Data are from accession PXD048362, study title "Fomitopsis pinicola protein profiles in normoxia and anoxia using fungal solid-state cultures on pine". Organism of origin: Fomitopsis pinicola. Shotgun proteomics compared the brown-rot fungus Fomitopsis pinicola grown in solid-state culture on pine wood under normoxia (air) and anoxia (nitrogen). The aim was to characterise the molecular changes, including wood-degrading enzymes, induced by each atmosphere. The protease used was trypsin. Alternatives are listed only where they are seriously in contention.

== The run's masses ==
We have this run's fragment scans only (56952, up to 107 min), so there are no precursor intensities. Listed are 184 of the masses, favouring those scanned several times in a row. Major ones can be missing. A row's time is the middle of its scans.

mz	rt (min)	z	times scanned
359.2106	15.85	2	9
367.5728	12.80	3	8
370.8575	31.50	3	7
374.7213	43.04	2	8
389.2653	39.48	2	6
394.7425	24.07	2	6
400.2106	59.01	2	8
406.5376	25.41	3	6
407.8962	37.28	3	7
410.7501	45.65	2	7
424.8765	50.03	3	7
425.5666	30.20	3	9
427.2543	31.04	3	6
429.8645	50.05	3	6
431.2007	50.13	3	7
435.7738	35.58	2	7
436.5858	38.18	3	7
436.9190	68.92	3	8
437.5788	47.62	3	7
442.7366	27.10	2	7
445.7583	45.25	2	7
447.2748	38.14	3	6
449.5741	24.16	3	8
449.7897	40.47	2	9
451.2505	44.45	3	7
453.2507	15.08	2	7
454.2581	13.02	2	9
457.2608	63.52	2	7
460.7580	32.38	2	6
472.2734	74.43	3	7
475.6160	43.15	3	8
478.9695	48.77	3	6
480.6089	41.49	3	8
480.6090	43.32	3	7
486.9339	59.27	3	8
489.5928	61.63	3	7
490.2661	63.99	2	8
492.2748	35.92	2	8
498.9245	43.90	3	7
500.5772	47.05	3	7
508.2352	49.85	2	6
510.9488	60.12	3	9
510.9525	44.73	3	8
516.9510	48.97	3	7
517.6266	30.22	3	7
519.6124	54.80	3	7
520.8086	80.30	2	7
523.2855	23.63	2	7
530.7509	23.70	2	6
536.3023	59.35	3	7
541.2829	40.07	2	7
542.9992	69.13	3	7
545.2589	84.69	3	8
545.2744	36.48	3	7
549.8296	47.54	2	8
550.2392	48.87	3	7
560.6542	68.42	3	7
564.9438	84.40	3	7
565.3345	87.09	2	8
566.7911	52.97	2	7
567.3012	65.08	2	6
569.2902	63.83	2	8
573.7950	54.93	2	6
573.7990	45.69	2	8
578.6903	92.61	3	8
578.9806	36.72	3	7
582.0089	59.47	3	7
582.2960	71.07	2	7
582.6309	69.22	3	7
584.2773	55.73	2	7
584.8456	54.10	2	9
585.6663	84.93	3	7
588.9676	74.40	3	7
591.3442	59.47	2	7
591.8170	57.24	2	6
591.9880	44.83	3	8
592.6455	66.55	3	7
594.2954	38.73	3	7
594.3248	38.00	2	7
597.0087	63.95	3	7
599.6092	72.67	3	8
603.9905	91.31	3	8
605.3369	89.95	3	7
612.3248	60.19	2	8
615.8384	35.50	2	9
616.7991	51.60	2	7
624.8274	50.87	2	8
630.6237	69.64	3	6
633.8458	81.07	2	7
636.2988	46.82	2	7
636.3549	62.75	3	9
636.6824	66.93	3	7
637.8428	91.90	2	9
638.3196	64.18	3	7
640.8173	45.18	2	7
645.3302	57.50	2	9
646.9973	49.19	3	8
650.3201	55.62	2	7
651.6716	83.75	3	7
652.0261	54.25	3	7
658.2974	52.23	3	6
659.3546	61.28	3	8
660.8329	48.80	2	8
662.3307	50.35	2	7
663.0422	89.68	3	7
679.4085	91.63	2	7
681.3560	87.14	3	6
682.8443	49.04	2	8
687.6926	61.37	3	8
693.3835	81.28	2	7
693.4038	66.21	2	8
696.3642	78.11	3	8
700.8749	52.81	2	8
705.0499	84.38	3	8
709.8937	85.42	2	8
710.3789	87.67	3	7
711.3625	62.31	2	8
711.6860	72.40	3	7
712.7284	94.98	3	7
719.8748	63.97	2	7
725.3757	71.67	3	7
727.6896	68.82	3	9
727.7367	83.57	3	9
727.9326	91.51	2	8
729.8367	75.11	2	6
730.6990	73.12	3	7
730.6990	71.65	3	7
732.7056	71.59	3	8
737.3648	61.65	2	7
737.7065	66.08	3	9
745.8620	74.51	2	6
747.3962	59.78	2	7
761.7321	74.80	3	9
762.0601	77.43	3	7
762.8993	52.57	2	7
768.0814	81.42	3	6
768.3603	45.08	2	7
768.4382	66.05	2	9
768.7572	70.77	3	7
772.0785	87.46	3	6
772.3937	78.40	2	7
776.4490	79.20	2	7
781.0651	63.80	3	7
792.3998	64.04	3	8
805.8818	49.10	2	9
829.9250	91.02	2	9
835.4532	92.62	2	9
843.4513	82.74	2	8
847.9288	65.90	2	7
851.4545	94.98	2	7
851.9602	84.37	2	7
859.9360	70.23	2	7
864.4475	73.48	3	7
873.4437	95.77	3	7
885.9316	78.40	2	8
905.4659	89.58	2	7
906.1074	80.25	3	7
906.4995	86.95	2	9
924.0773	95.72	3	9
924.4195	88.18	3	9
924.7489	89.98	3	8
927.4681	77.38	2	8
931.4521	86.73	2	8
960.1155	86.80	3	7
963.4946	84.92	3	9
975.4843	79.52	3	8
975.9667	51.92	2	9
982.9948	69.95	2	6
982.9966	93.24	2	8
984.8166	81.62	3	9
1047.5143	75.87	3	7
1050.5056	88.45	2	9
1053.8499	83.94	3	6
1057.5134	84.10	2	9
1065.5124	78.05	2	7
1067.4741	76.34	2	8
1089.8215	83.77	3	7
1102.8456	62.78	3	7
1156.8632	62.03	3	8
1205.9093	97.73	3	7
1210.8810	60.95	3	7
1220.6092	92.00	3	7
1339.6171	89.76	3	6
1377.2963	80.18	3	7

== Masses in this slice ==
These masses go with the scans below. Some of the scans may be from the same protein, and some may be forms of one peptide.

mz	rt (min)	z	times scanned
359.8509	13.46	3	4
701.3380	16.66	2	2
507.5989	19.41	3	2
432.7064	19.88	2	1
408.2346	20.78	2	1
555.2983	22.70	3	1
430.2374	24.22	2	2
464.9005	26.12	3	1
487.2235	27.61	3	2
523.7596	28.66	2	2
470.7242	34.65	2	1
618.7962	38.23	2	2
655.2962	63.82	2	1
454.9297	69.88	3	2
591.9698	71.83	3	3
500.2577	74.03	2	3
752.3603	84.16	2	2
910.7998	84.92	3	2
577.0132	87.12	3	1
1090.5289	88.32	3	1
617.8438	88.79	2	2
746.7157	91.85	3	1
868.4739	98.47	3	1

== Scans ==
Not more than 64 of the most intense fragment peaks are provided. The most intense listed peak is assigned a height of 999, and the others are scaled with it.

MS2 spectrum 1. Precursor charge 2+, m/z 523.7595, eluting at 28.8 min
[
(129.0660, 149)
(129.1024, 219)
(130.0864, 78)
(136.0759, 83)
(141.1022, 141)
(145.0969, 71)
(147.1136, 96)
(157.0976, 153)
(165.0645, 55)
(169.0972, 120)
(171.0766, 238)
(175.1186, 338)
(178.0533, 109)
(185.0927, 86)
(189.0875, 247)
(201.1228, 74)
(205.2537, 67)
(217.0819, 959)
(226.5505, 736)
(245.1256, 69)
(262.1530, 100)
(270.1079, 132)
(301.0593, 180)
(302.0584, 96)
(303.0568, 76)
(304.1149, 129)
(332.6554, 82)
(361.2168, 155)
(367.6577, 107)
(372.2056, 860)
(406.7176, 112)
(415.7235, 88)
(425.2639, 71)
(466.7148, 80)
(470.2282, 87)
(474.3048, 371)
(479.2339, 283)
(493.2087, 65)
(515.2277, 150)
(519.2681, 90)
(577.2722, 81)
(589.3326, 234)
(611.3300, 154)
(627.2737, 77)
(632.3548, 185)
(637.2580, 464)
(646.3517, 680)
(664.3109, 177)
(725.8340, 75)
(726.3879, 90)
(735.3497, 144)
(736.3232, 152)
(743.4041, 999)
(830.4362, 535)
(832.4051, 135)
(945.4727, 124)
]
Interpretation: TDSPGDLVSR (prob. 0.99)
Peak assignments: int. SP-CO = 157.0976 | y1 = 175.1186 | int. SP = 185.0927 | a2 = 189.0875 | b2 = 217.0819 | y2-NH3 = 245.1256 | y2 = 262.1530 | int. PGD = 270.1079 | b3 = 304.1149 | y3 = 361.2168 | y7++ = 372.2056 | y8-H2O++ = 406.7176 | y8++ = 415.7235 | y4 = 474.3048 | y5 = 589.3326 | y6 = 646.3517 | y7-NH3 = 726.3879 | y7 = 743.4041 | y8 = 830.4362 | y9 = 945.4727

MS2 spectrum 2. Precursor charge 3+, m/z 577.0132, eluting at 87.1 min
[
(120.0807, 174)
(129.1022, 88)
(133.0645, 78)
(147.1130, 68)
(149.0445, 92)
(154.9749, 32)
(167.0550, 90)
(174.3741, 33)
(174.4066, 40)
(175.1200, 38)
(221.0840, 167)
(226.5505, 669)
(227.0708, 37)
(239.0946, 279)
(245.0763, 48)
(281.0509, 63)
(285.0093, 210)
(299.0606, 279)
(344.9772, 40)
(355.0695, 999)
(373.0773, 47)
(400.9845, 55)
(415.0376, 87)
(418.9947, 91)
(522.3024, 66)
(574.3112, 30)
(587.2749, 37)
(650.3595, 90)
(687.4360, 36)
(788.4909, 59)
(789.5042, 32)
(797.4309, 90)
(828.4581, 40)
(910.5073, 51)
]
Interpretation: KLPFNIDLTQSLLVK (prob. 0.90)
Peak assignments: immonium F = 120.0807 | y1-H2O = 129.1022 | y1 = 147.1130 | y6 = 687.4360 | y7 = 788.4909 | b7 = 828.4581

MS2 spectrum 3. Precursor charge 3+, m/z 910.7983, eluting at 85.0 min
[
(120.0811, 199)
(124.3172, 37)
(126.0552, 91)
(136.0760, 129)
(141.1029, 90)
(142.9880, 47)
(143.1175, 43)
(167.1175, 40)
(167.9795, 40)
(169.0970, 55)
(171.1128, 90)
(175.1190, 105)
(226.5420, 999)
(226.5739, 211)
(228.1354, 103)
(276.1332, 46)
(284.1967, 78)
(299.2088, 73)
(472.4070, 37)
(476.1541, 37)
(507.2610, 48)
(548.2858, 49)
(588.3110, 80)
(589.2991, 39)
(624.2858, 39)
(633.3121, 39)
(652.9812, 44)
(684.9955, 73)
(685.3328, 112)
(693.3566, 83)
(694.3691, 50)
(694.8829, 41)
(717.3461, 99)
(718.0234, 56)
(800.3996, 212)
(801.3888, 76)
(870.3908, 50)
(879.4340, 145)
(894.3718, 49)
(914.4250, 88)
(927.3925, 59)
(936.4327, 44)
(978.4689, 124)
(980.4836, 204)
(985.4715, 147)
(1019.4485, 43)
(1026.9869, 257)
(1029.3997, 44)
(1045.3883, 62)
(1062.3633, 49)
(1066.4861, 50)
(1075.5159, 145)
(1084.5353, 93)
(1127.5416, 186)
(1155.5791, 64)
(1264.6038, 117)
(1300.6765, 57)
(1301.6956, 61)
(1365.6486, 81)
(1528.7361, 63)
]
Interpretation: GLIVTDPHAPEAVFQAVANPDAINDR (prob. 0.90)
Peak assignments: immonium F = 120.0811 | a2 = 143.1175 | b2 = 171.1128 | y1 = 175.1190 | b3 = 284.1967 | y5 = 588.3110 | y12-H2O++ = 633.3121 | y6-H2O = 685.3328 | y7 = 800.3996 | y8 = 914.4250 | y9 = 985.4715 | y10 = 1084.5353 | y11 = 1155.5791 | b13 = 1300.6765

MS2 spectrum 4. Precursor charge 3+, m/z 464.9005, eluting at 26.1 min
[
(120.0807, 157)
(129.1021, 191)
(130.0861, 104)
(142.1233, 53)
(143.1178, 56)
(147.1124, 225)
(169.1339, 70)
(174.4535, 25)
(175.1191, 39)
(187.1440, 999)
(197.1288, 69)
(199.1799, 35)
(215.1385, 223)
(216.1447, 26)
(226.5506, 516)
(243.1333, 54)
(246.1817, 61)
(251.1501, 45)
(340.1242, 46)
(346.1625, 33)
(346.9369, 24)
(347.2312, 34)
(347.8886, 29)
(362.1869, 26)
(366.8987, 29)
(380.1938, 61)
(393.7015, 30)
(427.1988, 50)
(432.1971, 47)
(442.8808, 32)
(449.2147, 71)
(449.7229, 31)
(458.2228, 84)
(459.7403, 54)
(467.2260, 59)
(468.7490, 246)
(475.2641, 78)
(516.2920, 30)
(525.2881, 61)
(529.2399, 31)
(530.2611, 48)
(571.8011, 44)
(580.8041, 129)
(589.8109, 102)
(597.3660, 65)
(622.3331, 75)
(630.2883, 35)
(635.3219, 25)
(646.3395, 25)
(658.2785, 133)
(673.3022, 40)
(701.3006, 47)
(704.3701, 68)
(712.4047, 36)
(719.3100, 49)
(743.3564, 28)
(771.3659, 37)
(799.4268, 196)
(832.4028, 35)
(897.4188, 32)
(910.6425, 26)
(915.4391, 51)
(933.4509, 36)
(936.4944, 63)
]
Interpretation: RQDEEIFQTAR (prob. 0.90)
Peak assignments: immonium F = 120.0807 | y1 = 175.1191 | y4 = 475.2641 | b4 = 529.2399 | y5 = 622.3331 | a5 = 630.2883 | b5 = 658.2785 | b6 = 771.3659
Likely also present: TIELHSDHLTVK/3 at m/z 464.92, with y1 = 147.1124 | b2 = 215.1385 | y2 = 246.1817 | y3 = 347.2312 | y6 = 712.4047 | b8 = 933.4509 | y8 = 936.4944

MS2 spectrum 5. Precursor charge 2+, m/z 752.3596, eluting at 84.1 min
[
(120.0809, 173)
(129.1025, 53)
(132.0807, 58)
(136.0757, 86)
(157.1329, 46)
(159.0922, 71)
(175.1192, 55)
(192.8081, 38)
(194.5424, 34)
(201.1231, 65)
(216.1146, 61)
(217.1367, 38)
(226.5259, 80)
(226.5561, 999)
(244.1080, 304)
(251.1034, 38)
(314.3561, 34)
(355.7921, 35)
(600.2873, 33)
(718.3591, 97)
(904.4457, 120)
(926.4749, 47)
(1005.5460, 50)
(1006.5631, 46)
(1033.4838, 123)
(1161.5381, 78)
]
Interpretation: GWVQEWSVNWGR (prob. 0.99)
Peak assignments: immonium W = 159.0922 | y1 = 175.1192 | a2 = 216.1146 | b2 = 244.1080 | b5 = 600.2873 | y6 = 718.3591 | y7 = 904.4457 | y8 = 1033.4838 | y9 = 1161.5381

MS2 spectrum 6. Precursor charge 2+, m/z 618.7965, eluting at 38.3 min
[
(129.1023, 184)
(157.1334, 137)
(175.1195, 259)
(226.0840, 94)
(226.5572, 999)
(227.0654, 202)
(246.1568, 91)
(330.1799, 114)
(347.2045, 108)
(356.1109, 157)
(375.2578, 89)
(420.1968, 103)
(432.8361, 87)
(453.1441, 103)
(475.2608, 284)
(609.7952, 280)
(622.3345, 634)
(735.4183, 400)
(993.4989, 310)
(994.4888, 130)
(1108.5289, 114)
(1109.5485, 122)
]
Compared with scan 4, this peptide measures about 156.10 Da lighter. Shared peaks include that scan's y1, y4 and y5.
Interpretation: QDEEIFQTAR (prob. 0.99)
Peak assignments: y1 = 175.1195 | b2-H2O = 226.0840 | b2-NH3 = 227.0654 | y2 = 246.1568 | y3-NH3 = 330.1799 | y3 = 347.2045 | b3-NH3 = 356.1109 | y4 = 475.2608 | p-H2O++ = 609.7952 | y5 = 622.3345 | y6 = 735.4183 | y8 = 993.4989 | y9 = 1108.5289

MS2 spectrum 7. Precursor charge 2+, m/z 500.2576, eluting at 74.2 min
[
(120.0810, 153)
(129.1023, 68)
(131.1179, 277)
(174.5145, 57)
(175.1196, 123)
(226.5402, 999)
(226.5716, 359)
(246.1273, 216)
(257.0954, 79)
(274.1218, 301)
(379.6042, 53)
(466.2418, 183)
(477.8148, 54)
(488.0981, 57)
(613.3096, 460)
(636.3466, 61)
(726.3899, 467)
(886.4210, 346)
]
Interpretation: IC(cam)LFGFSR (prob. 0.99)
Peak assignments: immonium F = 120.0810 | y1 = 175.1196 | a2 = 246.1273 | b2 = 274.1218 | y4 = 466.2418 | y5 = 613.3096 | y6 = 726.3899 | y7 = 886.4210

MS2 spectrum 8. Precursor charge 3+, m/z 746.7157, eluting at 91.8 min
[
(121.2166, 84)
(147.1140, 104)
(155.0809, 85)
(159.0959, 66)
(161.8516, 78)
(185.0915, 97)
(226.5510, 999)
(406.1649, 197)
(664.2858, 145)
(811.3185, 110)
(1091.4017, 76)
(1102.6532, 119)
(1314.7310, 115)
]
Interpretation: HPM(ox)PANM(ox)LPDPGLVFDTLLK (prob. 0.90)
Peak assignments: y1 = 147.1140 | b7++ = 406.1649 | b6 = 664.2858 | b7 = 811.3185 | y10 = 1102.6532 | y12 = 1314.7310

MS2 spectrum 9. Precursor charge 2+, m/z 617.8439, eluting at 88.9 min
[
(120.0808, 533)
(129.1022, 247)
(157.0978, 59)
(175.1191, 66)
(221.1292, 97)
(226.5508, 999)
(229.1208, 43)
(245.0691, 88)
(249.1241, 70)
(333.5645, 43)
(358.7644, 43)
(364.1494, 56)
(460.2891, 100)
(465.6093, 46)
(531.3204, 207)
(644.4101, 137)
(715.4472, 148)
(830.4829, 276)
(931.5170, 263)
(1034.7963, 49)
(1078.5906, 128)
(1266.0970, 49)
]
Interpretation: GVFTDALAAITR (prob. 0.99)
Peak assignments: immonium F = 120.0808 | a2 = 129.1022 | b2 = 157.0978 | y1 = 175.1191 | int. FT-CO = 221.1292 | int. FT = 249.1241 | int. FTD = 364.1494 | y4 = 460.2891 | y5 = 531.3204 | y6 = 644.4101 | y7 = 715.4472 | y9 = 931.5170 | y10 = 1078.5906

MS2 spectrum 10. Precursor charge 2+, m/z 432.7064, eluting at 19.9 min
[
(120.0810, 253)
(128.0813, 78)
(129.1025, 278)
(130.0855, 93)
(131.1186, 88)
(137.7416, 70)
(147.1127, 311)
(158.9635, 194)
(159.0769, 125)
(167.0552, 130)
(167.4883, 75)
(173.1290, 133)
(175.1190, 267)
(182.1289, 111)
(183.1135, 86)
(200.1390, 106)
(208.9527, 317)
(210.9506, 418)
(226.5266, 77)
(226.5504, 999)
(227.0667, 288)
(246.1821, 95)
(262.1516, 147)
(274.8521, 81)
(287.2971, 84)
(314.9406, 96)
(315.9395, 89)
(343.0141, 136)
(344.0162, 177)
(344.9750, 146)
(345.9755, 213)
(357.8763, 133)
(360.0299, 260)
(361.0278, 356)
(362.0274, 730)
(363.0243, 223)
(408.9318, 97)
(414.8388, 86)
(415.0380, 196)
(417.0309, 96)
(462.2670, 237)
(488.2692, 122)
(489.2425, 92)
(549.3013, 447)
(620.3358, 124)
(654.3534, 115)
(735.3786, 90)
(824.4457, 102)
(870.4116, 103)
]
Interpretation: (ac)-SDASSISR (prob. 0.99)
Peak assignments: y1 = 175.1190 | b2-H2O = 227.0667 | y2 = 262.1516 | y4 = 462.2670 | y5 = 549.3013 | y6 = 620.3358

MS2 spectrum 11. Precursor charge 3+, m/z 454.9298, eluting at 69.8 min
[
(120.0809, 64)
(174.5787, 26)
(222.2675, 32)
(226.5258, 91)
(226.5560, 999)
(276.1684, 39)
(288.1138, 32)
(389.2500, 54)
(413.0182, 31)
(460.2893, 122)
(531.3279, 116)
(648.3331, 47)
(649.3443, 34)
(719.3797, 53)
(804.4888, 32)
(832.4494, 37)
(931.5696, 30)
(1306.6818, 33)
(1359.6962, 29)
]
Interpretation: KGVFTDALAAITR (prob. 0.99)
Peak assignments: immonium F = 120.0809 | y2 = 276.1684 | y3 = 389.2500 | y4 = 460.2893 | y5 = 531.3279 | b6 = 648.3331 | b7 = 719.3797 | b8 = 832.4494

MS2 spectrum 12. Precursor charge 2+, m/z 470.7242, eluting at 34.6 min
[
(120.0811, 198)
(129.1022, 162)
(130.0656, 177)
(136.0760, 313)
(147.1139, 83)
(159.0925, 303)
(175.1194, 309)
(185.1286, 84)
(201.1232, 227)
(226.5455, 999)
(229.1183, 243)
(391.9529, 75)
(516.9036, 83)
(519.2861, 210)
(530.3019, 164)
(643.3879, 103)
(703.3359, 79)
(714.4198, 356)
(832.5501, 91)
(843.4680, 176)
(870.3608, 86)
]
Interpretation: not identified

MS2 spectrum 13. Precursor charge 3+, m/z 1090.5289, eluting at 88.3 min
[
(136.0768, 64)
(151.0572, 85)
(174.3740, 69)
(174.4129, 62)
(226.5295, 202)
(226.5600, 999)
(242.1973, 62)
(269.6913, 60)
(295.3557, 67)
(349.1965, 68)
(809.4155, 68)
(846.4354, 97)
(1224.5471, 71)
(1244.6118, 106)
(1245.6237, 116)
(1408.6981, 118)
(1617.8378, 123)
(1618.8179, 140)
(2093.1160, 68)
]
Interpretation: DWNKNNTTSYLDLSPIYGNNIDEQLSVR (prob. 0.60); alternatively none of these (prob. 0.40)
Peak assignments: immonium Y = 136.0768 | y14++ = 809.4155 | y7 = 846.4354 | b10 = 1224.5471 | y11 = 1244.6118 | y11 13C = 1245.6237 | y14 = 1617.8378

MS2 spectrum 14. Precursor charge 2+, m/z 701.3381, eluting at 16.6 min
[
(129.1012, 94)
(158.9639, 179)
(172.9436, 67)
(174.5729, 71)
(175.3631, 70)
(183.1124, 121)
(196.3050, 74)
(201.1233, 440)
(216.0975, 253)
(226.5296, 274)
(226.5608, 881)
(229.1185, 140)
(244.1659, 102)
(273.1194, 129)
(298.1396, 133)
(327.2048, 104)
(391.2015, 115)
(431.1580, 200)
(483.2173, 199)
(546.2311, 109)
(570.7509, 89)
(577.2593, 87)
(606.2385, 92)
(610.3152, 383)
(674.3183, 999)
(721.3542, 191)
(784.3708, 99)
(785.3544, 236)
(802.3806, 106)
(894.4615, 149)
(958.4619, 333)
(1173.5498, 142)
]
Interpretation: EVSQGVQPGEM(ox)PK (prob. 0.99)
Peak assignments: y1-H2O = 129.1012 | a2 = 201.1233 | int. SQ = 216.0975 | b2 = 229.1185 | y2 = 244.1659 | int. SQG = 273.1194 | b3-H2O = 298.1396 | y3-CH4SO = 327.2048 | y3 = 391.2015 | int. PGEM(ox) = 431.1580 | b5-H2O = 483.2173 | y5 = 577.2593 | y6 = 674.3183 | y7-H2O = 784.3708 | y7-NH3 = 785.3544 | y7 = 802.3806 | y9 = 958.4619 | y11 = 1173.5498

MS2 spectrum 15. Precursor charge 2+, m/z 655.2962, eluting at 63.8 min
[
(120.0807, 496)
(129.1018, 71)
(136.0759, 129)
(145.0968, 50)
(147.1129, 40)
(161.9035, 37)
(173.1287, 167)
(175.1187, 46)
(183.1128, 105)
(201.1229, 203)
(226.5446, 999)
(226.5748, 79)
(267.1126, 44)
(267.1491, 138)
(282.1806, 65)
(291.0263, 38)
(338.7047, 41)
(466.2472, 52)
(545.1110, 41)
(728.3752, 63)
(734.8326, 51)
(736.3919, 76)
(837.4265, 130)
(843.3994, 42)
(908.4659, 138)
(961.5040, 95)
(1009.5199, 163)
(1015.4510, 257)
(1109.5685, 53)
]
Interpretation: FFGDDYVQYR (prob. 0.99)
Peak assignments: immonium F = 120.0807 | immonium Y = 136.0759 | y1 = 175.1187 | a2 = 267.1491 | y3 = 466.2472 | y5 = 728.3752 | y6 = 843.3994 | y8 = 1015.4510

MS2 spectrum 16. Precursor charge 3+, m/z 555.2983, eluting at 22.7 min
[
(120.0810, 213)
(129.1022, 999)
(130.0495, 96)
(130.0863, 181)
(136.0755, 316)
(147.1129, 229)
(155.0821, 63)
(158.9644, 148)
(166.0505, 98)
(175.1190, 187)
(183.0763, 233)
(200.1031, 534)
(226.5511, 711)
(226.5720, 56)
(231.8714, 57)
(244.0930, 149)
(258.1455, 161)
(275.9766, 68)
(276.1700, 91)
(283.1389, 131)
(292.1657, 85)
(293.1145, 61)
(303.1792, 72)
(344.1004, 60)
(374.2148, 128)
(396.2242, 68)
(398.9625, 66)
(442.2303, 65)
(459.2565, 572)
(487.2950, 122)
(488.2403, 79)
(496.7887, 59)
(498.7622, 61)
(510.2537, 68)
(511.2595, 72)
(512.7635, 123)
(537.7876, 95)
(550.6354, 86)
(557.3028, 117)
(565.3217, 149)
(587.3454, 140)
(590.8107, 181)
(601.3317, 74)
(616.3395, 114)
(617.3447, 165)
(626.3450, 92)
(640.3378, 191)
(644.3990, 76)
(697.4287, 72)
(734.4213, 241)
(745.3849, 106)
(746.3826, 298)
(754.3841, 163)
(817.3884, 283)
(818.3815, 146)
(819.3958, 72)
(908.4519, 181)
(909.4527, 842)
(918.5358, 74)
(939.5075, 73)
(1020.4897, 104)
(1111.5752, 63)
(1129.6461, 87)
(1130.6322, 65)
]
Interpretation: GGEYKPNAIFKPSQK (prob. 0.99)
Peak assignments: immonium F = 120.0810 | y1-H2O = 129.1022 | y1-NH3 = 130.0863 | immonium Y = 136.0755 | y1 = 147.1129 | b3 = 244.0930 | y2-NH3 = 258.1455 | int. PNA = 283.1389 | int. PNAI = 396.2242 | y4-NH3 = 442.2303 | y4 = 459.2565 | y10++ = 565.3217 | y5 = 587.3454 | y6 = 734.4213 | b8 = 817.3884 | y8 = 918.5358 | y10 = 1129.6461
Likely also present: AQYEEIAQR/2 at m/z 554.28, with y1 = 175.1190 | b2 = 200.1031 | y2 = 303.1792 | y3 = 374.2148 | y5 = 616.3395 | y6 = 745.3849 | y7 = 908.4519

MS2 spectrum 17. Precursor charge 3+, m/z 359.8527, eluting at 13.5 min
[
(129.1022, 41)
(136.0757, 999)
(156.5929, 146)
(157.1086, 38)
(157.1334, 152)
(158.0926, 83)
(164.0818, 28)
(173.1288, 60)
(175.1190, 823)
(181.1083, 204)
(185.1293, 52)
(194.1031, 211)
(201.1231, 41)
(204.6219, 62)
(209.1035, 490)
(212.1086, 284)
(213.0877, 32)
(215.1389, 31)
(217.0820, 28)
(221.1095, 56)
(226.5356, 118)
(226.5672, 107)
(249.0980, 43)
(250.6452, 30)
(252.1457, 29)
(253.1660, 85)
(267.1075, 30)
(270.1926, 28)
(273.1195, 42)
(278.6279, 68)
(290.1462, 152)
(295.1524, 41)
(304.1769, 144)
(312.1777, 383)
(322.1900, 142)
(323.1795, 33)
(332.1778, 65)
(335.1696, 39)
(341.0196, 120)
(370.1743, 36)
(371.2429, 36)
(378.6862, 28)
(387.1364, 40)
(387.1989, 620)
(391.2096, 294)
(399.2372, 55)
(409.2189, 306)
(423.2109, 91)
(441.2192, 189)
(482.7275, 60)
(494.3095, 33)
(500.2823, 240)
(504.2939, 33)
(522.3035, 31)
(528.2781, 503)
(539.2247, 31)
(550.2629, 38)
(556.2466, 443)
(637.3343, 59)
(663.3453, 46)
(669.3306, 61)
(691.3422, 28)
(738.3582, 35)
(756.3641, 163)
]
Interpretation: HALSLDEHR (prob. 0.99)
Peak assignments: y2++ = 156.5929 | y1-H2O = 157.1086 | int. AL-CO = 157.1334 | y1-NH3 = 158.0926 | int. LS-CO = 173.1288 | y1 = 175.1190 | a2 = 181.1083 | int. AL = 185.1293 | int. LS = 201.1231 | b2 = 209.1035 | y3-H2O++ = 212.1086 | int. EH-H2O = 249.0980 | int. EH = 267.1075 | y4++ = 278.6279 | y2-NH3 = 295.1524 | b3-H2O = 304.1769 | y2 = 312.1777 | b3 = 322.1900 | y5++ = 335.1696 | y6-NH3++ = 370.1743 | y6++ = 378.6862 | b4-H2O = 391.2096 | b4 = 409.2189 | y3-H2O = 423.2109 | y3 = 441.2192 | a5 = 494.3095 | b5-H2O = 504.2939 | b5 = 522.3035 | y4-NH3 = 539.2247 | y4 = 556.2466 | b6 = 637.3343 | y5 = 669.3306 | y6-H2O = 738.3582 | y6 = 756.3641

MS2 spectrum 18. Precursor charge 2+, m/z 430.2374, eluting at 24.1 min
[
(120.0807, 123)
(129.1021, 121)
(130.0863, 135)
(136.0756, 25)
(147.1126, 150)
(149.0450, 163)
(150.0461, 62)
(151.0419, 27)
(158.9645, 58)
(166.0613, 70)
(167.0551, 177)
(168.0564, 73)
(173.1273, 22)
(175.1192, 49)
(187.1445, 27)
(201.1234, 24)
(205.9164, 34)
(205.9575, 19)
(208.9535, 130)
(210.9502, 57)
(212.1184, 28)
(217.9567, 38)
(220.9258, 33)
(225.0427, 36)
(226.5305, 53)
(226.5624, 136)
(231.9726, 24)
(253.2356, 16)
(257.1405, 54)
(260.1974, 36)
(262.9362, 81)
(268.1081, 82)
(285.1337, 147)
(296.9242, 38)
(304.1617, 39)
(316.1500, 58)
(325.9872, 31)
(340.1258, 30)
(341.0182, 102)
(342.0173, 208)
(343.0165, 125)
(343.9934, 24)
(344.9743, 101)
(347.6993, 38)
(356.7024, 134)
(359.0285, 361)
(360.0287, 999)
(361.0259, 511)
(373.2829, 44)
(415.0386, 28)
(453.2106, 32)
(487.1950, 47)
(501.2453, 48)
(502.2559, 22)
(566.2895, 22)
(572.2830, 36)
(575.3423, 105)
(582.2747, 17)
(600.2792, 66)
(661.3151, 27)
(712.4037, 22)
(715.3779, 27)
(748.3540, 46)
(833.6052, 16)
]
Interpretation: FHSDLLK (prob. 0.99)
Peak assignments: immonium F = 120.0807 | y1-H2O = 129.1021 | y1-NH3 = 130.0863 | y1 = 147.1126 | a2 = 257.1405 | y2 = 260.1974 | b2 = 285.1337 | y6-H2O++ = 347.6993 | y6++ = 356.7024 | y3 = 373.2829 | b4 = 487.1950 | a5 = 572.2830 | y5 = 575.3423 | b5-H2O = 582.2747 | b5 = 600.2792 | y6 = 712.4037

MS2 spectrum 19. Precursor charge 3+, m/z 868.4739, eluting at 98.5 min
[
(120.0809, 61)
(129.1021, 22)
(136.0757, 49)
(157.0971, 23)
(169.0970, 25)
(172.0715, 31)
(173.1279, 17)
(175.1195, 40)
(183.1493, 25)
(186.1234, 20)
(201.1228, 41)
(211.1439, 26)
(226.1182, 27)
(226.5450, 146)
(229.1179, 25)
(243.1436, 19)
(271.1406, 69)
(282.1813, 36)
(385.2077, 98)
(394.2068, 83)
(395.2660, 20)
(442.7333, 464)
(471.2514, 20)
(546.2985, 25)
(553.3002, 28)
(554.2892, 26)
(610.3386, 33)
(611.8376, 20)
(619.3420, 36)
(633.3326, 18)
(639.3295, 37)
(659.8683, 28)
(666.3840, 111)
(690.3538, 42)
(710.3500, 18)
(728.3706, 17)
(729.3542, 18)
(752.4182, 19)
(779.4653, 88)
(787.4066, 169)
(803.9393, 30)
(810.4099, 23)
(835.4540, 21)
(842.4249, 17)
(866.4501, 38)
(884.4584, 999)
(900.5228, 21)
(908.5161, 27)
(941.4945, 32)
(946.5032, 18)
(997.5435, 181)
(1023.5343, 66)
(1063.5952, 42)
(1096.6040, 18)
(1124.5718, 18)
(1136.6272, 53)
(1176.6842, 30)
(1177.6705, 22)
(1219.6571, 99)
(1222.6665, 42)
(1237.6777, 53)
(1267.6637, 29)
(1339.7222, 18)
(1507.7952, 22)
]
Interpretation: VGLDPALIEDITVGNVLPPGSGASAAR(me) (prob. 0.60); alternatively none of these (prob. 0.40)
Peak assignments: a2 = 129.1021 | b2 = 157.0971 | int. PA = 169.0970 | int. GN = 172.0715 | int. TV-CO = 173.1279 | int. LP-CO = 183.1493 | int. TV = 201.1228 | int. LP = 211.1439 | int. LD = 229.1179 | y2-NH3 = 243.1436 | int. VGN = 271.1406 | int. PAL = 282.1813 | b4 = 385.2077 | y9++ = 394.2068 | int. PALI = 395.2660 | y10++ = 442.7333 | y6 = 546.2985 | b6 = 553.3002 | y7 = 633.3326 | b7 = 666.3840 | y8 = 690.3538 | b8 = 779.4653 | y9 = 787.4066 | y26+++ = 835.4540 | y10-H2O = 866.4501 | y10 = 884.4584 | b9 = 908.5161 | y11 = 997.5435 | b10 = 1023.5343 | y12 = 1096.6040 | b11 = 1136.6272 | b12-H2O = 1219.6571 | b12 = 1237.6777 | y14 = 1267.6637 | b15 = 1507.7952

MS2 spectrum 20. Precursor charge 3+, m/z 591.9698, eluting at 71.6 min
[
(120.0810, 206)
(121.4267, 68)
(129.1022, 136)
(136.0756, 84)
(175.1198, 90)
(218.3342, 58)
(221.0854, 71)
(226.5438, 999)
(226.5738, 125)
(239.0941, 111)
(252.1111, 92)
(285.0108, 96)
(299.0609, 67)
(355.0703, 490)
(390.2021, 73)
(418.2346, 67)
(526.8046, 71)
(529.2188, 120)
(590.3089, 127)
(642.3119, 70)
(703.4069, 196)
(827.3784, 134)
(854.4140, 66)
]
Interpretation: NHNYIANMLLSINEK (prob. 0.99)
Peak assignments: y1-H2O = 129.1022 | immonium Y = 136.0756 | b2 = 252.1111 | y3 = 390.2021 | b4 = 529.2188 | y5 = 590.3089 | b5 = 642.3119 | y6 = 703.4069 | b7 = 827.3784

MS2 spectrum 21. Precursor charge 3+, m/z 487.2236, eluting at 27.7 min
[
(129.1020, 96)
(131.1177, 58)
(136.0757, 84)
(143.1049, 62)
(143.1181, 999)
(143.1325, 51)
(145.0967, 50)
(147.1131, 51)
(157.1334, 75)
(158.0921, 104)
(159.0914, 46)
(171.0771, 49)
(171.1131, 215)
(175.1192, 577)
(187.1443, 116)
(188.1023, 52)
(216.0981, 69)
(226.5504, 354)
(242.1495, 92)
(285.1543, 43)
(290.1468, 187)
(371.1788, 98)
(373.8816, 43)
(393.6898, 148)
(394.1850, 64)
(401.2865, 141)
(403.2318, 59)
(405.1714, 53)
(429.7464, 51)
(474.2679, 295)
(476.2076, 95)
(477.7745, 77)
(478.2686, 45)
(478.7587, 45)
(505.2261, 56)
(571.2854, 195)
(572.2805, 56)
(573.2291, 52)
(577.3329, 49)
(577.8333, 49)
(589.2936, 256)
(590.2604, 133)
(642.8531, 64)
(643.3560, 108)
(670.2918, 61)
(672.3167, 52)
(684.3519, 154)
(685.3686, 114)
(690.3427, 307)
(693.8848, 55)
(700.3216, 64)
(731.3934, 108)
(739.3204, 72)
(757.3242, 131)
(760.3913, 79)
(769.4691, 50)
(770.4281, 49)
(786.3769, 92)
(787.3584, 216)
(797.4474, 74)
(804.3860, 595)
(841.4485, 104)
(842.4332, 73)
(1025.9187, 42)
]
Interpretation: WRDPDSLNADDR (prob. 0.99)
Peak assignments: y1-NH3 = 158.0921 | immonium W = 159.0914 | y1 = 175.1192 | y2 = 290.1468 | y3 = 405.1714 | y4 = 476.2076 | y5-NH3 = 573.2291 | b5 = 670.2918 | b6-H2O = 739.3204 | b6 = 757.3242
Likely also present: GINTDALDR/2 at m/z 487.75, with b2 = 171.1131 | b3 = 285.1543 | y3 = 403.2318 | y4 = 474.2679 | y5 = 589.2936 | y6 = 690.3427 | y7 = 804.3860

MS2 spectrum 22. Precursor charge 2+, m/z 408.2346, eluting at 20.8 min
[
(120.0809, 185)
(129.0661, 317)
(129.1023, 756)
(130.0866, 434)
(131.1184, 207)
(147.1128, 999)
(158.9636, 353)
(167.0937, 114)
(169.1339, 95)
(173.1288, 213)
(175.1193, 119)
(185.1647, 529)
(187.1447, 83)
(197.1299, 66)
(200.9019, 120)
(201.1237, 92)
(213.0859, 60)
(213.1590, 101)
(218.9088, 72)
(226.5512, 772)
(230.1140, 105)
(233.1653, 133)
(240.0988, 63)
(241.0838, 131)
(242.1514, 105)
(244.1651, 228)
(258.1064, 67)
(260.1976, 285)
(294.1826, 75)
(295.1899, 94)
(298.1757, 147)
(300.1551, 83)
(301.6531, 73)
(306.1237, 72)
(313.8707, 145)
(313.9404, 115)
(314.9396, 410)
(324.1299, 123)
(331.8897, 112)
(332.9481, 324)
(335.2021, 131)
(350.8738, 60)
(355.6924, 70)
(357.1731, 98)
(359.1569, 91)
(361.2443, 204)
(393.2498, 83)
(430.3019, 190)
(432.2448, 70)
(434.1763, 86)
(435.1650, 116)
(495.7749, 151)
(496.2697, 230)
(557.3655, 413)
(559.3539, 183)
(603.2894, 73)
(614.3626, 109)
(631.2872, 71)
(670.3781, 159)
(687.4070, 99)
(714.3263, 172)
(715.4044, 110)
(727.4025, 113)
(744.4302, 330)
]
Interpretation: AGQEGLLK (prob. 0.90); alternatively AGQEGIIK (prob. 0.05)
Peak assignments under the best match: b2 = 129.0661 | y1-H2O = 129.1023 | y1-NH3 = 130.0866 | y1 = 147.1128 | b3-NH3 = 240.0988 | y2 = 260.1976 | int. EGL = 300.1551 | y6-H2O++ = 335.2021 | y4 = 430.3019 | y5 = 559.3539 | y6-NH3 = 670.3781 | y6 = 687.4070 | y7-NH3 = 727.4025 | y7 = 744.4302

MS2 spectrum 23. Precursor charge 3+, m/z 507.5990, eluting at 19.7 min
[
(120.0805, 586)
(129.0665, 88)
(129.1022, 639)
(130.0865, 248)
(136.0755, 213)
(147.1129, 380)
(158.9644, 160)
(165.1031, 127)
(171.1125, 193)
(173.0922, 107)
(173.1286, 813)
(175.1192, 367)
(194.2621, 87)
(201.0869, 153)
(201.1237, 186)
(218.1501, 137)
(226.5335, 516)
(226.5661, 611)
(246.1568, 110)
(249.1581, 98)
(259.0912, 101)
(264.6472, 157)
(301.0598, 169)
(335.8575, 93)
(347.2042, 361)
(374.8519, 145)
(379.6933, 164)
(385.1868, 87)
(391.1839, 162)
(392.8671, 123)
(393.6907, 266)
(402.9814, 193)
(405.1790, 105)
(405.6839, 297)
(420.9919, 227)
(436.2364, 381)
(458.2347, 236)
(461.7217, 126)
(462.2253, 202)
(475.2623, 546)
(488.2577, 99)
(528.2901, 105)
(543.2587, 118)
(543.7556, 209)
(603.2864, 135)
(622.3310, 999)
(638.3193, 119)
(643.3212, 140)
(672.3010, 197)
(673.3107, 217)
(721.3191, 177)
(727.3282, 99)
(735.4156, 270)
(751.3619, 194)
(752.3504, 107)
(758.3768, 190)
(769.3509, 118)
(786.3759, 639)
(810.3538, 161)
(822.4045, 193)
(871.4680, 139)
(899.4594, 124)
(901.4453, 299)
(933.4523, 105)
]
Against scan 4, the neutral mass is about 128.10 Da heavier. The peaks in common include scan 4's y1, y4 and y5. Moved by the same mass: that scan's b5 to 786.3759 (b6 here), b6 to 899.4594 (b7 here).
Interpretation: KRQDEEIFQTAR (prob. 0.99)
Peak assignments: immonium F = 120.0805 | y3-H2O++ = 165.1031 | y1 = 175.1192 | y2 = 246.1568 | b4++ = 264.6472 | y3 = 347.2042 | b6++ = 393.6907 | y4-NH3 = 458.2347 | y4 = 475.2623 | b4 = 528.2901 | y5 = 622.3310 | b10++ = 638.3193 | y6 = 735.4156 | a6 = 758.3768 | b6-NH3 = 769.3509 | b6 = 786.3759 | a7 = 871.4680 | b7 = 899.4594

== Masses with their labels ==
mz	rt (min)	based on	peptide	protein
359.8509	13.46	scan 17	HALSLDEHR	T6SS Phospholipase effector Tle1-like catalytic domain-containing protein (S8FQ71)
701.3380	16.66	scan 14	EVSQGVQPGEM(ox)PK	T6SS Phospholipase effector Tle1-like catalytic domain-containing protein (S8FQ71)
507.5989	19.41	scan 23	KRQDEEIFQTAR	Heme peroxidase (S8DVE2)
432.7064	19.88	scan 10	(ac)-SDASSISR	T6SS Phospholipase effector Tle1-like catalytic domain-containing protein (S8FQ71)
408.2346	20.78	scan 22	AGQEGLLK	T6SS Phospholipase effector Tle1-like catalytic domain-containing protein (S8FQ71)
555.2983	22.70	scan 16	GGEYKPNAIFKPSQK	T6SS Phospholipase effector Tle1-like catalytic domain-containing protein (S8FQ71)
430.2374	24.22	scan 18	FHSDLLK	T6SS Phospholipase effector Tle1-like catalytic domain-containing protein (S8FQ71)
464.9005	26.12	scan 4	RQDEEIFQTAR	Heme peroxidase (S8DVE2)
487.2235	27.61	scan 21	WRDPDSLNADDR	Heme peroxidase (S8DVE2)
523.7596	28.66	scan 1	TDSPGDLVSR	Heme peroxidase (S8DVE2)
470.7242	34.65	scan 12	unknown	-
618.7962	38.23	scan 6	QDEEIFQTAR	Heme peroxidase (S8DVE2)
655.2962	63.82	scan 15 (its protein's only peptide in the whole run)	FFGDDYVQYR	Protein-S-isoprenylcysteine O-methyltransferase (S8EHQ6) (rests on one peptide)
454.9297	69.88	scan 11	KGVFTDALAAITR	Heme peroxidase (S8DVE2)
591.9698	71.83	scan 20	NHNYIANMLLSINEK	Heme peroxidase (S8DVE2)
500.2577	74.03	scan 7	IC(cam)LFGFSR	T6SS Phospholipase effector Tle1-like catalytic domain-containing protein (S8FQ71)
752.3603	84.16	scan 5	GWVQEWSVNWGR	T6SS Phospholipase effector Tle1-like catalytic domain-containing protein (S8FQ71)
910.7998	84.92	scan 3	GLIVTDPHAPEAVFQAVANPDAINDR	Heme peroxidase (S8DVE2)
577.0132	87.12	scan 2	KLPFNIDLTQSLLVK	Heme peroxidase (S8DVE2)
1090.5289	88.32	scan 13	DWNKNNTTSYLDLSPIYGNNIDEQLSVR (uncertain)	Heme peroxidase (S8DVE2), if the peptide is right
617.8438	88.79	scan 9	GVFTDALAAITR	Heme peroxidase (S8DVE2)
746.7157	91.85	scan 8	HPM(ox)PANM(ox)LPDPGLVFDTLLK	Heme peroxidase (S8DVE2)
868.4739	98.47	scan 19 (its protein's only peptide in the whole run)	VGLDPALIEDITVGNVLPPGSGASAAR(me) (uncertain)	Thiolase (A0A165L444), if the peptide is right (rests on one peptide)

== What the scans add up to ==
- Scans 1, 2, 3, 4, 6, 8, 9, 11, 20, 21 and 23: 11 peptides of Heme peroxidase (FOMPIDRAFT_1052690, S8DVE2, Fomitopsis schrenkii). These scans cover residues 4-18, 76-114, 180-199, 295-309, 312-335 and 375-384 of its 1111 residues. Scan 13 may belong here too.
- Scans 5, 7, 10, 14, 16, 17, 18 and 22: 8 peptides of T6SS Phospholipase effector Tle1-like catalytic domain-containing protein (FOMPIDRAFT_1022395, S8FQ71, Fomitopsis schrenkii). These scans cover residues 2-9, 127-134, 224-232, 247-259, 349-355, 464-475 and 497-519 of its 524 residues.